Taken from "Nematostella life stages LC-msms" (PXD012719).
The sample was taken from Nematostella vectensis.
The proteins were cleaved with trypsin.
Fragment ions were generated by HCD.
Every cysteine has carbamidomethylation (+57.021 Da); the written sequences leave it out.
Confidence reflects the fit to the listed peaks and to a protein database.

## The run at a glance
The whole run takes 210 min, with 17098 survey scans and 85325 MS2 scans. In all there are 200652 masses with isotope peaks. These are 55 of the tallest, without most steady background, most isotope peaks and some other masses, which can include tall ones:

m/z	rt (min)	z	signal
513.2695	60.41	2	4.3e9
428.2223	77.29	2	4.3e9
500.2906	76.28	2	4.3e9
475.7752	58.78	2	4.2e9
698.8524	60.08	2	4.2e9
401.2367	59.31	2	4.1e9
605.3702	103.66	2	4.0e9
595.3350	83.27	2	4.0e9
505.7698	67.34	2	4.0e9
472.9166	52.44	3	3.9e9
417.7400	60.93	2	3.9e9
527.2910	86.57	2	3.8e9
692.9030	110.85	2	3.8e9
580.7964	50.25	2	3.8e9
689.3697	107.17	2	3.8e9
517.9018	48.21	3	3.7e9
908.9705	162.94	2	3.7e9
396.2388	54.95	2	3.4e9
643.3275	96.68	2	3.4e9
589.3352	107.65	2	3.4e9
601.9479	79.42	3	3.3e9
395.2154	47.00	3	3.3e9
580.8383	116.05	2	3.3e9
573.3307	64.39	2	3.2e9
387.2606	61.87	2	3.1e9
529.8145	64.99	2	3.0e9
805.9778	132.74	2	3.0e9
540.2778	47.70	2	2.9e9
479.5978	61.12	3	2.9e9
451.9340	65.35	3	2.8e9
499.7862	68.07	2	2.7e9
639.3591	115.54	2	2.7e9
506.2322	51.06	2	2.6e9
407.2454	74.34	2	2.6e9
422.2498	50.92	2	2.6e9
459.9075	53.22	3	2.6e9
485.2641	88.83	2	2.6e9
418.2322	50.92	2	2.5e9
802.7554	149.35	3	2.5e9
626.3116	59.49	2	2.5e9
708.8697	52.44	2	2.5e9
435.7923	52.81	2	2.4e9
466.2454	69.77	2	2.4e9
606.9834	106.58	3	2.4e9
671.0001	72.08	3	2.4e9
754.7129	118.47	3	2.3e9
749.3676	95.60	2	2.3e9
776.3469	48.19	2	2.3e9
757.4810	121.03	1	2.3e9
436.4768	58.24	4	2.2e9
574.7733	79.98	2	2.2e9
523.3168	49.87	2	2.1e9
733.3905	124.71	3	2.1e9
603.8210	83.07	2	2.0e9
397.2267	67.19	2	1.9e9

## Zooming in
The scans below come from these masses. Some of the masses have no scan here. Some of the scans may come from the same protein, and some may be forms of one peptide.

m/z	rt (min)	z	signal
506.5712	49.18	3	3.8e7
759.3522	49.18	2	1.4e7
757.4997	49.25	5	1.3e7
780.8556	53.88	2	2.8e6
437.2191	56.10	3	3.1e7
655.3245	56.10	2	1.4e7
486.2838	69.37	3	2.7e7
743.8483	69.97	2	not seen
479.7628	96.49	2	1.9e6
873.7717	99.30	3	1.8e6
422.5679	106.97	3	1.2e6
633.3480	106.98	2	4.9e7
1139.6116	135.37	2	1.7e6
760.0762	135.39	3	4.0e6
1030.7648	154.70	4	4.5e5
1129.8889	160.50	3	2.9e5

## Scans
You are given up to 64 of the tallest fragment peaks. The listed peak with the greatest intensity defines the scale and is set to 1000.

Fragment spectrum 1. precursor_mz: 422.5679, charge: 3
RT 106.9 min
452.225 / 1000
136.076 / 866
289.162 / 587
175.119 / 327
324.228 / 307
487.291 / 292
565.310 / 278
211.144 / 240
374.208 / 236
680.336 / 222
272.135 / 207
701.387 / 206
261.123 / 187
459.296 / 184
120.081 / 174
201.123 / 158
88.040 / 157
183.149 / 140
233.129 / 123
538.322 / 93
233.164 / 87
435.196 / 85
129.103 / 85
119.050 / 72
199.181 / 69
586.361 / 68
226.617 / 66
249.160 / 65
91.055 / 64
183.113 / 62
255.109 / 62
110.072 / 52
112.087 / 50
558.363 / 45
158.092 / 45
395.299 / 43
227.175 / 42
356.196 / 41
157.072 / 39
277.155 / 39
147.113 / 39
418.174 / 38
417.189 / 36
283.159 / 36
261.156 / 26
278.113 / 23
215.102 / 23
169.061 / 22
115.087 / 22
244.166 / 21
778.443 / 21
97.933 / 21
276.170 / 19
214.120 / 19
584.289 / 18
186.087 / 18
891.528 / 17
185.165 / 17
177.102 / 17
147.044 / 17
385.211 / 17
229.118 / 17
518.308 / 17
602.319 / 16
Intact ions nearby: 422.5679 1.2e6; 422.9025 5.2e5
Ion assignments:
y1 +R 175.119
y2 +N 289.162
y3 +Y 452.225
y3^2+ 226.617
y4 +L 565.310
y4^2+ 283.159
y5 +D 680.336
b2 +YP 261.123
b3 +L 374.208
b4 +L 487.291
b5 +V 586.361
b6 +D 701.387
y1-NH3 158.092
y2-NH3 272.135
y3-NH3 435.196
b3-H2O 356.196
a2 233.129
a4 459.296
a5 558.363
internal PL-CO 183.149
internal LL-CO 199.181
internal DL-CO 201.123
internal PL 211.144
internal VD 215.102
internal LL 227.175
internal DL 229.118
internal LY-CO 249.160
internal LY 277.155
internal YN 278.113
internal PLL 324.228
internal PLLVD 538.322
immonium D 88.040
immonium R-NH3 112.087
immonium Y 136.076
Sequences that fit:
1. YPLLVDLYNR (99%)

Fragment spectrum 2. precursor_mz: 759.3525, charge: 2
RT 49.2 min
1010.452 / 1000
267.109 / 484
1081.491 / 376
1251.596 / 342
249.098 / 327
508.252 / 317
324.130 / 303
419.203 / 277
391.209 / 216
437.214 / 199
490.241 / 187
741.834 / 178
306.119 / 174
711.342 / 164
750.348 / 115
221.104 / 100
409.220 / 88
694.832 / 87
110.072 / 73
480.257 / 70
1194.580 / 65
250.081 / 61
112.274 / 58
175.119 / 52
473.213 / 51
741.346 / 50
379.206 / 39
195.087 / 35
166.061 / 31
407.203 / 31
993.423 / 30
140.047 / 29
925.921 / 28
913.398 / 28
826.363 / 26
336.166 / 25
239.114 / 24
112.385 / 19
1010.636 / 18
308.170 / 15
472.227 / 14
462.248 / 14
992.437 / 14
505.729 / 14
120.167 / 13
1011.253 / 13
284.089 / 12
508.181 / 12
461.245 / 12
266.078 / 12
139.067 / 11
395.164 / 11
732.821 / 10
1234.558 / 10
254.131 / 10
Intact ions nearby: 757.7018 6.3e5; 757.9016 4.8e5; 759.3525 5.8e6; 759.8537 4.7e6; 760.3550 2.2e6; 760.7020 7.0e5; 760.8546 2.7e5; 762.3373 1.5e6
Ion assignments:
y1 +R 175.119
y4 +SQA 461.245
y6 +SY 711.342
y7 +D 826.363
y8 +S 913.398
y9 +P 1010.452
y9^2+ 505.729
y10 +A 1081.491
y11 +L 1194.580
y12 +G 1251.596
y13^2+ +H 694.832
b2 +EH 267.109
b3 +G 324.130
b4 +L 437.214
b5 +A 508.252
y9-H2O 992.437
y9-NH3 993.423
y12-NH3 1234.558
b2-H2O 249.098
b3-H2O 306.119
b4-H2O 419.203
b5-H2O 490.241
a2 239.114
a4 409.220
a5 480.257
parent-H2O^2+ 750.348
internal HG 195.087
internal HGL 308.170
internal HGLA 379.206
immonium H 110.072
Sequences that fit:
1. EHGLAPSDSYSQAR (99%)

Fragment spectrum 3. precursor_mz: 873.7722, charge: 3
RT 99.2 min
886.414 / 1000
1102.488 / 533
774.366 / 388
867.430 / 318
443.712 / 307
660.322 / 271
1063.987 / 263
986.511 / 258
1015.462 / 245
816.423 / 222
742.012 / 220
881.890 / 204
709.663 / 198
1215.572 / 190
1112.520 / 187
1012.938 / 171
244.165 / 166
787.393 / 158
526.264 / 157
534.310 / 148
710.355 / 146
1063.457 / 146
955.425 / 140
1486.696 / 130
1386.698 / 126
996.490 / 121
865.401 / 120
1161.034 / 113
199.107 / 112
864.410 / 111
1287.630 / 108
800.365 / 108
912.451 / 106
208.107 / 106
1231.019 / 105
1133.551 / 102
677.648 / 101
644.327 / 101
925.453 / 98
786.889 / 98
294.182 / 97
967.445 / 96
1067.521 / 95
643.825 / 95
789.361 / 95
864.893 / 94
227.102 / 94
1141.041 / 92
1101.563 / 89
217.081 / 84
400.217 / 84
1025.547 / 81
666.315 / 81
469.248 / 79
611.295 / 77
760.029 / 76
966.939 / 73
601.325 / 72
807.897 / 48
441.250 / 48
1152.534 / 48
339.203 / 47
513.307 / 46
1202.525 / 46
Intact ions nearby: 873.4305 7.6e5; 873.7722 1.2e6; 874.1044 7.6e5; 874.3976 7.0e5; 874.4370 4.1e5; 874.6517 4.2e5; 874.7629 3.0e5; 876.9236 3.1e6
Ion assignments:
y6 660.322
y7 +E 789.361
y8 +P 886.414
y8^2+ 443.712
y9 +E 1015.462
y10 +S 1102.488
y11 +I 1215.572
y14 +GDV 1486.696
y15^2+ +K 807.897
b3 +QPI 339.203
b2-H2O 208.107
b4-NH3 469.248
b5-NH3 526.264
b7-H2O 710.355
b9-H2O 986.511
b12-NH3 1287.630
b12-H2O^2+ 643.825
b12-NH3^2+ 644.327
b13-NH3 1386.698
parent-H2O^3+ 867.430
internal EP-CO 199.107
internal SE 217.081
internal EP 227.102
internal KGDV 400.217
Sequences that fit:
1. QPIFGANYIKGDVISEPEGGWQGR at M+1 (80%)
2. QPIFGAN[Deamidated]YIKGDVISEPEGGWQGR (10%)

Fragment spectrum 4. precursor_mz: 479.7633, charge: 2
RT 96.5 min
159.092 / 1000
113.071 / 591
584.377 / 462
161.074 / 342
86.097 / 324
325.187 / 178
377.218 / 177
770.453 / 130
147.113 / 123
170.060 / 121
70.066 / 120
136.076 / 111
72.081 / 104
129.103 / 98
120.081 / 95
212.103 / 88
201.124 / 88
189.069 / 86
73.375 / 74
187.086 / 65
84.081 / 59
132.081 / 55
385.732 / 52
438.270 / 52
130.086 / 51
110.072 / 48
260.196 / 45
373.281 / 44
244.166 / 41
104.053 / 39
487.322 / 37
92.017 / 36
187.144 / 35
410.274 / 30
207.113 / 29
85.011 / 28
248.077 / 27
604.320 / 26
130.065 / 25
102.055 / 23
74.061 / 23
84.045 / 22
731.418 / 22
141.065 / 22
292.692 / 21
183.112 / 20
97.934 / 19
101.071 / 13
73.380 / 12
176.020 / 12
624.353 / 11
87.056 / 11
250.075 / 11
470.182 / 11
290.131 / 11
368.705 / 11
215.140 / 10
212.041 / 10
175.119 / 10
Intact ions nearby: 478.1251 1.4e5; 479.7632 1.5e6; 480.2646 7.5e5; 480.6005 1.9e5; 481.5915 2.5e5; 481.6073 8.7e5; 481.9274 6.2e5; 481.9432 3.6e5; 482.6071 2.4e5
Ion assignments:
y1 +K 147.113
y2 +L 260.196
y3 +L 373.281
y4 +N 487.322
y4^2+ 244.166
y5 +P 584.377
y5^2+ 292.692
y6 +W 770.453
y6^2+ 385.732
b2 +GM 189.069
y1-H2O 129.103
y1-NH3 130.086
y6-NH3^2+ 377.218
a2 161.074
internal PN 212.103
internal PNL 325.187
internal PNLL 438.270
immonium P 70.066
immonium K-NH3 84.081
immonium L/I 86.097
immonium N 87.056
immonium M 104.053
immonium W 159.092
Sequences that fit:
1. GMWPNLLK (95%)

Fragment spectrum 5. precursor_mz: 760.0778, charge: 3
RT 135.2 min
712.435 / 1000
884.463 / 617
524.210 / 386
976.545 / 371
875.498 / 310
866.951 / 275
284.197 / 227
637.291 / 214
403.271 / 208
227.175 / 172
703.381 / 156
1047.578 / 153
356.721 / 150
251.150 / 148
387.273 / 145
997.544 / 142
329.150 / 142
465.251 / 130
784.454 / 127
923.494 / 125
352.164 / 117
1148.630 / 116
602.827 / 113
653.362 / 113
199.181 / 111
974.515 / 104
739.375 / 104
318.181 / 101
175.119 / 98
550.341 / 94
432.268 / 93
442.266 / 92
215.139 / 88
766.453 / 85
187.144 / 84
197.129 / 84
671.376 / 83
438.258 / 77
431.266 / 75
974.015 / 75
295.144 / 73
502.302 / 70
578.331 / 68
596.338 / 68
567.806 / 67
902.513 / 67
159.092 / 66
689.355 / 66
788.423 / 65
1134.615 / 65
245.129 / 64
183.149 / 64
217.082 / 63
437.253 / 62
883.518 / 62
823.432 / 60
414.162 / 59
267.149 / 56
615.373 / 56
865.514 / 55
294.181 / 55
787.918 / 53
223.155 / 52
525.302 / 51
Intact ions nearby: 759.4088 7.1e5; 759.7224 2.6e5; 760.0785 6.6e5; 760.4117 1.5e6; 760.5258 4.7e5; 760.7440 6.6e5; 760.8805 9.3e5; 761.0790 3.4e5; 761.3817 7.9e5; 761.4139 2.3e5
Ion assignments:
y1 +R 175.119
y3 +LV 387.273
y4 +D 502.302
y5 +L 615.373
y6 +P 712.435
y6^2+ 356.721
y7 +Y 875.498
y7^2+ 438.258
y8 +T 976.545
y9 +A 1047.578
y10 +T 1148.630
b2 +LT 215.139
b8 671.376
b9 +I 784.454
b10 +V 883.518
y12-H2O^2+ 689.355
y13-NH3^2+ 739.375
b2-H2O 197.129
b6-H2O 525.302
b7-H2O 596.338
b8-H2O 653.362
b9-H2O 766.453
b10-H2O 865.514
a2 187.144
Sequences that fit:
1. LTAGSLAGIVSCTATYPLDLVR (99%)

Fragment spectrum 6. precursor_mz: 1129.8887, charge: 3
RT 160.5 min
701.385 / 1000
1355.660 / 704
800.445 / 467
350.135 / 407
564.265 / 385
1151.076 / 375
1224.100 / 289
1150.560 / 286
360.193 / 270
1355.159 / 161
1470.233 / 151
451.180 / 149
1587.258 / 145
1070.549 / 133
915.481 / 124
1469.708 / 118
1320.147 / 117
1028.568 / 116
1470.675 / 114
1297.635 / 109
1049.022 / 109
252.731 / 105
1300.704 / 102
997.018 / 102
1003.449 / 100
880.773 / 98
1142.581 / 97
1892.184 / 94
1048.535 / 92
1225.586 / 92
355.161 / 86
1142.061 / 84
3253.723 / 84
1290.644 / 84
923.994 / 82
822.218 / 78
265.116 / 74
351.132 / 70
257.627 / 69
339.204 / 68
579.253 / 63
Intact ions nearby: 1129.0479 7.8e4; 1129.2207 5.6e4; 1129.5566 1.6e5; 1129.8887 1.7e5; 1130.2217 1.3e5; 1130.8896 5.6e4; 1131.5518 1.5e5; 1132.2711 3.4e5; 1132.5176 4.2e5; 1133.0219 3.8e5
Ion assignments:
y6 701.385
y7 +V 800.445
y8 +D 915.481
y9 +L 1028.568
y12 +SGK 1300.704
y18^2+ 997.018
y19^2+ +F 1070.549
y20^2+ +C 1150.560
y21^2+ +F 1224.100
y22^2+ +F 1297.635
y23^2+ +D 1355.159
b5 564.265
y20-NH3^2+ 1142.061
b3-H2O 360.193
internal TY 265.116
internal YAD 350.135
internal PEQ 355.161
internal TYAD 451.180
y23^2+ M+1 1355.660
Sequences that fit:
1. ITYADIDFFCFFNGFINSGKLDVPEQLSK at M+2 (90%)

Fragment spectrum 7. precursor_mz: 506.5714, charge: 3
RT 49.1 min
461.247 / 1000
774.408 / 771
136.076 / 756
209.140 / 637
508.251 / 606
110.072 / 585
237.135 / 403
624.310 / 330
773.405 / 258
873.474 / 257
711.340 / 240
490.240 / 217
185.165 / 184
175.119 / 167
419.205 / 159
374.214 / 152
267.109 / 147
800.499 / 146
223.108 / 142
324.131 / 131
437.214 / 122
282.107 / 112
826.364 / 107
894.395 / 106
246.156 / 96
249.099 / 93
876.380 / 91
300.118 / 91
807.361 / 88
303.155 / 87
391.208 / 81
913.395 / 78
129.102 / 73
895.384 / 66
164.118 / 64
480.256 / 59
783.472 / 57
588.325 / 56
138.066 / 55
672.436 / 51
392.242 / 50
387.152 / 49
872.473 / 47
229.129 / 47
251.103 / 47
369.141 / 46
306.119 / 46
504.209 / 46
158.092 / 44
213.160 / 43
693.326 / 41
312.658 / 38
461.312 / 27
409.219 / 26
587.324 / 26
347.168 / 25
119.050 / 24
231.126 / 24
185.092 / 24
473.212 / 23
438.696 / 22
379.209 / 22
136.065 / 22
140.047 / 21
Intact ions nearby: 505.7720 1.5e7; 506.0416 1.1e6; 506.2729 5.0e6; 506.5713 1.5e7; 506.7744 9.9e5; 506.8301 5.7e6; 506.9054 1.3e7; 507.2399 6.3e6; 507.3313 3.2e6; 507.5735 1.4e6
The same neutral mass as scan 2, at another charge and at about the same time. Shared peaks include that scan's b3, b4, b5, y1, y4, y6, y7 and y8.
Ion assignments:
y1 +R 175.119
y2 +A 246.156
y3 +Q 374.214
y4 +S 461.247
y4^2+ 231.126
y5 +Y 624.310
y5^2+ 312.658
y6 +S 711.340
y7 +D 826.364
y8 +S 913.395
b2 +EH 267.109
b3 +G 324.131
b4 +L 437.214
b5 +A 508.251
b6^2+ +P 303.155
b8 +SD 807.361
b9 +S 894.395
y1-NH3 158.092
y2-NH3 229.129
y6-H2O 693.326
y6-H2O^2+ 347.168
y8-H2O 895.384
b2-H2O 249.099
b3-H2O 306.119
b4-H2O 419.205
b5-H2O 490.240
b9-H2O 876.380
b9-H2O^2+ 438.696
a4 409.219
a5 480.256
internal PS 185.092
internal SY-CO 223.108
internal SY 251.103
internal PSD-H2O 282.107
internal PSD 300.118
internal HGLA 379.209
internal PSDS 387.152
immonium H 110.072
immonium Y 136.076
Sequences that fit:
1. EHGLAPSDSYSQAR (99%)

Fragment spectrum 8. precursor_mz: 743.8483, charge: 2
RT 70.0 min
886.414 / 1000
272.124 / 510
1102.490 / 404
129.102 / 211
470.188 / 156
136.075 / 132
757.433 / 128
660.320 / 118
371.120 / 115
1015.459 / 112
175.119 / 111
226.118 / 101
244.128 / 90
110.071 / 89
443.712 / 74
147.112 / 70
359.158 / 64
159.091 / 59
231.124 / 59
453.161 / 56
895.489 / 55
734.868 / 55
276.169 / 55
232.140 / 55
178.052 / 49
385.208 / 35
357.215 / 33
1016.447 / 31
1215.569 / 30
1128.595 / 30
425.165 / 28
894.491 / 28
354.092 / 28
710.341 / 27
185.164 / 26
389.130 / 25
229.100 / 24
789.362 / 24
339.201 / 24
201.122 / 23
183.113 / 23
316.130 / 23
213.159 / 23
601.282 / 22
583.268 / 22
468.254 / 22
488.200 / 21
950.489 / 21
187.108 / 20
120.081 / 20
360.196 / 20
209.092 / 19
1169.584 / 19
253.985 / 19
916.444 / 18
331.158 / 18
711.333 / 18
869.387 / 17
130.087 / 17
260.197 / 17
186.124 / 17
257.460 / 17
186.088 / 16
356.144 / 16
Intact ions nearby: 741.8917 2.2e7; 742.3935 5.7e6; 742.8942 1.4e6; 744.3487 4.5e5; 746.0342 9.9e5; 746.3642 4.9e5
Ion assignments:
y1 +R 175.119
y2 +G 232.140
y3 +Q 360.196
y6 +GGW 660.320
y7 +E 789.362
y8 +P 886.414
y8^2+ 443.712
y9 +E 1015.459
y10 +S 1102.490
y11 +I 1215.569
b3 +GDV 272.124
b4 +I 385.208
b6 +SE 601.282
y8-NH3 869.387
b6-H2O 583.268
a3 244.128
a4 357.215
internal IS-H2O 183.113
internal VI-CO 185.164
internal QG 186.088
internal IS 201.122
internal VI 213.159
internal EPE 356.144
immonium W 159.091
Sequences that fit:
1. GDVISEPEGGWQGR (99%)

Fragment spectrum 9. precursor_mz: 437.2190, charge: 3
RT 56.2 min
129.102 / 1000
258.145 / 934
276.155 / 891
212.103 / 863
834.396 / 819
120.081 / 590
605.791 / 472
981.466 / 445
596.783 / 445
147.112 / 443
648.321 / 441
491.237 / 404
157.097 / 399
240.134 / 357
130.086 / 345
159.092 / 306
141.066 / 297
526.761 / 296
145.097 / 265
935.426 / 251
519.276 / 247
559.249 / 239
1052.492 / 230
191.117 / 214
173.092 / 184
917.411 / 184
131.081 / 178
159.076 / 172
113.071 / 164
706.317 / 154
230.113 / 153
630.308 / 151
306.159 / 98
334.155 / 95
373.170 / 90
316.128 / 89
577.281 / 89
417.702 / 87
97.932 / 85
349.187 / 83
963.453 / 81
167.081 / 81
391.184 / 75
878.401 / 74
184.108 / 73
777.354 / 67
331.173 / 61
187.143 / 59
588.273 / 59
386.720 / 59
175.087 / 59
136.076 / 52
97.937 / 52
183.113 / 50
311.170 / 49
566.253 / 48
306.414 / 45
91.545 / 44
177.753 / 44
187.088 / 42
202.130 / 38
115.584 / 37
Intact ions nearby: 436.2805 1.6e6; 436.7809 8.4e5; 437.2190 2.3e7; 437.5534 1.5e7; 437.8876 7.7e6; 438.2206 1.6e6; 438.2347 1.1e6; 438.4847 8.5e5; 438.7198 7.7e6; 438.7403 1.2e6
Ion assignments:
y1 +K 147.112
y2 +E 276.155
y3 +D 391.184
y4 +K 519.276
y5 +E 648.321
y6 +W 834.396
y6^2+ 417.702
y7 +F 981.466
y7^2+ 491.237
y8 +A 1052.492
y8^2+ 526.761
y9^2+ +T 577.281
y10^2+ +G 605.791
b2 +VG 157.097
b3 +T 258.145
y1-NH3 130.086
y3-H2O 373.170
y3-H2O^2+ 187.088
y5-H2O 630.308
y7-H2O 963.453
y10-H2O^2+ 596.783
b3-H2O 240.134
b4-H2O 311.170
a2 129.102
internal GT-CO 131.081
internal GT-H2O 141.066
internal TA-CO 145.097
internal GT 159.076
internal TA 173.092
internal GTA-H2O 212.103
internal GTA 230.113
internal FW-CO 306.159
internal WE 316.128
internal FW 334.155
internal WEKD 559.249
immonium F 120.081
immonium W 159.092
Sequences that fit:
1. VGTAFWEKDEK (99%)

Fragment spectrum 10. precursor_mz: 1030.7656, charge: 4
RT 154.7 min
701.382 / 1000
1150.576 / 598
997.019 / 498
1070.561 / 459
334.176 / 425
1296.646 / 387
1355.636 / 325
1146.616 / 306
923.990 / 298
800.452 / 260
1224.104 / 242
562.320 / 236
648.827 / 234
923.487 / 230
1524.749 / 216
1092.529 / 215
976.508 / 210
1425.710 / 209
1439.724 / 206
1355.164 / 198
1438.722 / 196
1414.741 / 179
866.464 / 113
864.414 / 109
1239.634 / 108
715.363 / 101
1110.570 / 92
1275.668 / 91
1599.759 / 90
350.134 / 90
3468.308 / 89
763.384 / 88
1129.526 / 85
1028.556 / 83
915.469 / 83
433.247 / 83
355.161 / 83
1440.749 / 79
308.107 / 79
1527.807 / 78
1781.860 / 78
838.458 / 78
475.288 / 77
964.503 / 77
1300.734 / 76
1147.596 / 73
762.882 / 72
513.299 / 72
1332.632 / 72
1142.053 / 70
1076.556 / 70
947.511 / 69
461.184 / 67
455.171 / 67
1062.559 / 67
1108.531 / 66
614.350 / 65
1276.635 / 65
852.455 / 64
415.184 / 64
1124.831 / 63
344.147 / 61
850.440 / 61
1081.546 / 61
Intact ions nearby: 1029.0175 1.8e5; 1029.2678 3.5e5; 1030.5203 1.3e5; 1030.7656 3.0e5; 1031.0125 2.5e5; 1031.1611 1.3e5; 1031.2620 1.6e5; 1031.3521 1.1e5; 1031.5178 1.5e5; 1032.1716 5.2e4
Ion assignments:
y4 475.288
y6 +PE 701.382
y7 +V 800.452
y8 +D 915.469
y9 +L 1028.556
y12 +SGK 1300.734
y13 +N 1414.741
y16^2+ +GFI 866.464
y17^2+ +N 923.487
y18^2+ +F 997.019
y19^2+ +F 1070.561
y20^2+ +C 1150.576
y21^2+ +F 1224.104
y23^2+ +DF 1355.164
b3 +GYL 334.176
b4 +V 433.247
b9 947.511
b10 +Y 1110.570
b12 +AD 1296.646
b12^2+ 648.827
b14 +ID 1524.749
b14^2+ 762.882
y20-NH3^2+ 1142.053
internal FC 308.107
internal DID 344.147
internal YAD 350.134
internal PEQ 355.161
internal ADID 415.184
internal FFC 455.171
b14^2+ M+1 763.384
y17^2+ M+1 923.990
Sequences that fit:
1. GYLVGDKITYADIDFFCFFNGFINSGKLDVPEQLSK at M+2 (99%)

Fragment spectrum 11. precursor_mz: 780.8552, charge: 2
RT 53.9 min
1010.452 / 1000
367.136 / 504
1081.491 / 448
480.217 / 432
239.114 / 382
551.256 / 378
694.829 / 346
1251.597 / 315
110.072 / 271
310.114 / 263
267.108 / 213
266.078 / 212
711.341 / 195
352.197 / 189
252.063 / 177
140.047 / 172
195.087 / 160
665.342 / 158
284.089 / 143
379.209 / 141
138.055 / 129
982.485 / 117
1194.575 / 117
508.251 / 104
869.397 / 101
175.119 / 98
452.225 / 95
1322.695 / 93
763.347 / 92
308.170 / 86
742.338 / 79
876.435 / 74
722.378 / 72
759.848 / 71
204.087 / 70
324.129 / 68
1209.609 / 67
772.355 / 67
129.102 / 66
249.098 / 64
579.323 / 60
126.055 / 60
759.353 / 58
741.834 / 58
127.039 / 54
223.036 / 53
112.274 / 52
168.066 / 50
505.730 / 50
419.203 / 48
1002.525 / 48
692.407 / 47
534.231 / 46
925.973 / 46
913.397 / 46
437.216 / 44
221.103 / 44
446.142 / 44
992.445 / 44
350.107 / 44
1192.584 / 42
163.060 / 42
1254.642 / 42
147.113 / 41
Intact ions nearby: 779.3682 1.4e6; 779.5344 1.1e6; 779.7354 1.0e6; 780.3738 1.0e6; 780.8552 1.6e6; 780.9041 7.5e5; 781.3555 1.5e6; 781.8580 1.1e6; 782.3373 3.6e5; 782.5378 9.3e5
Relative to scan 7, this peptide measures about 43.00 Da heavier. Recurring here: that scan's y1, y6 and y8. Moved by the same mass: scan 7's b2 to 310.114, b3 to 367.136, b4 to 480.217, b5 to 551.256.
Ion assignments:
y1 +R 175.119
y6 711.341
y8 +SD 913.397
y9 +P 1010.452
y9^2+ 505.730
y10 +A 1081.491
y11 +L 1194.575
y12 +G 1251.597
y13^2+ +H 694.829
b2 +[Carbamyl]-EH 310.114
b3 +G 367.136
b4 +L 480.217
b5 +A 551.256
y9-H2O 992.445
a4 452.225
internal HG 195.087
internal HGL 308.170
internal HGLA 379.209
immonium H 110.072
Sequences that fit:
1. [Carbamyl]-EHGLAPSDSYSQAR (90%)

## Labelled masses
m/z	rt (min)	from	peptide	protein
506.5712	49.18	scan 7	EHGLAPSDSYSQAR	Glutathione transferase (A7SR87)
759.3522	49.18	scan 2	EHGLAPSDSYSQAR	Glutathione transferase (A7SR87)
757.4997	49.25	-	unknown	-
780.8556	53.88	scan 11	[Carbamyl]-EHGLAPSDSYSQAR	Glutathione transferase (A7SR87)
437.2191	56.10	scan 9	VGTAFWEKDEK	Glutathione transferase (A7SR87)
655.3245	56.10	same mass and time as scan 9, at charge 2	VGTAFWEKDEK	Glutathione transferase (A7SR87)
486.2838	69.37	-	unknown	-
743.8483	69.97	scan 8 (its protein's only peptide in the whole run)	GDVISEPEGGWQGR	GRAM domain-containing protein (A7SDX0) (rests on one peptide)
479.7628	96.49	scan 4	GMWPNLLK	Mitochondrial carrier protein (A7SR69)
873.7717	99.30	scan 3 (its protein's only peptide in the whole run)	QPIFGANYIKGDVISEPEGGWQGR at M+1 (uncertain)	GRAM domain-containing protein (A7SDX0) (rests on one peptide)
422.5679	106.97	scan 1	YPLLVDLYNR	Glutathione transferase (A7SR87)
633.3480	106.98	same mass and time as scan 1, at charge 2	YPLLVDLYNR	Glutathione transferase (A7SR87)
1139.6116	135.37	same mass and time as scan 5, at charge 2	LTAGSLAGIVSCTATYPLDLVR	Mitochondrial carrier protein (A7SR69)
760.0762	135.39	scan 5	LTAGSLAGIVSCTATYPLDLVR	Mitochondrial carrier protein (A7SR69)
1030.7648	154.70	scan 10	GYLVGDKITYADIDFFCFFNGFINSGKLDVPEQLSK at M+2	Glutathione transferase (A7SR87)
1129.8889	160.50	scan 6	ITYADIDFFCFFNGFINSGKLDVPEQLSK at M+2	Glutathione transferase (A7SR87)

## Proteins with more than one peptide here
- Scans 1, 2, 6, 7, 9, 10 and 11: 5 peptides of Glutathione transferase (NEMVEDRAFT_v1g192646, A7SR87). These scans cover residues 78-91, 106-116 and 149-194 of its 217 residues.
- Scans 3 and 8: 2 peptides of GRAM domain-containing protein (NEMVEDRAFT_v1g244580, A7SDX0). These scans cover residues 82-105 of its 293 residues.
- Scans 4 and 5: 2 peptides of Mitochondrial carrier protein (NEMVEDRAFT_v1g128500, A7SR69). These scans cover residues 104-125 and 260-267 of its 291 residues.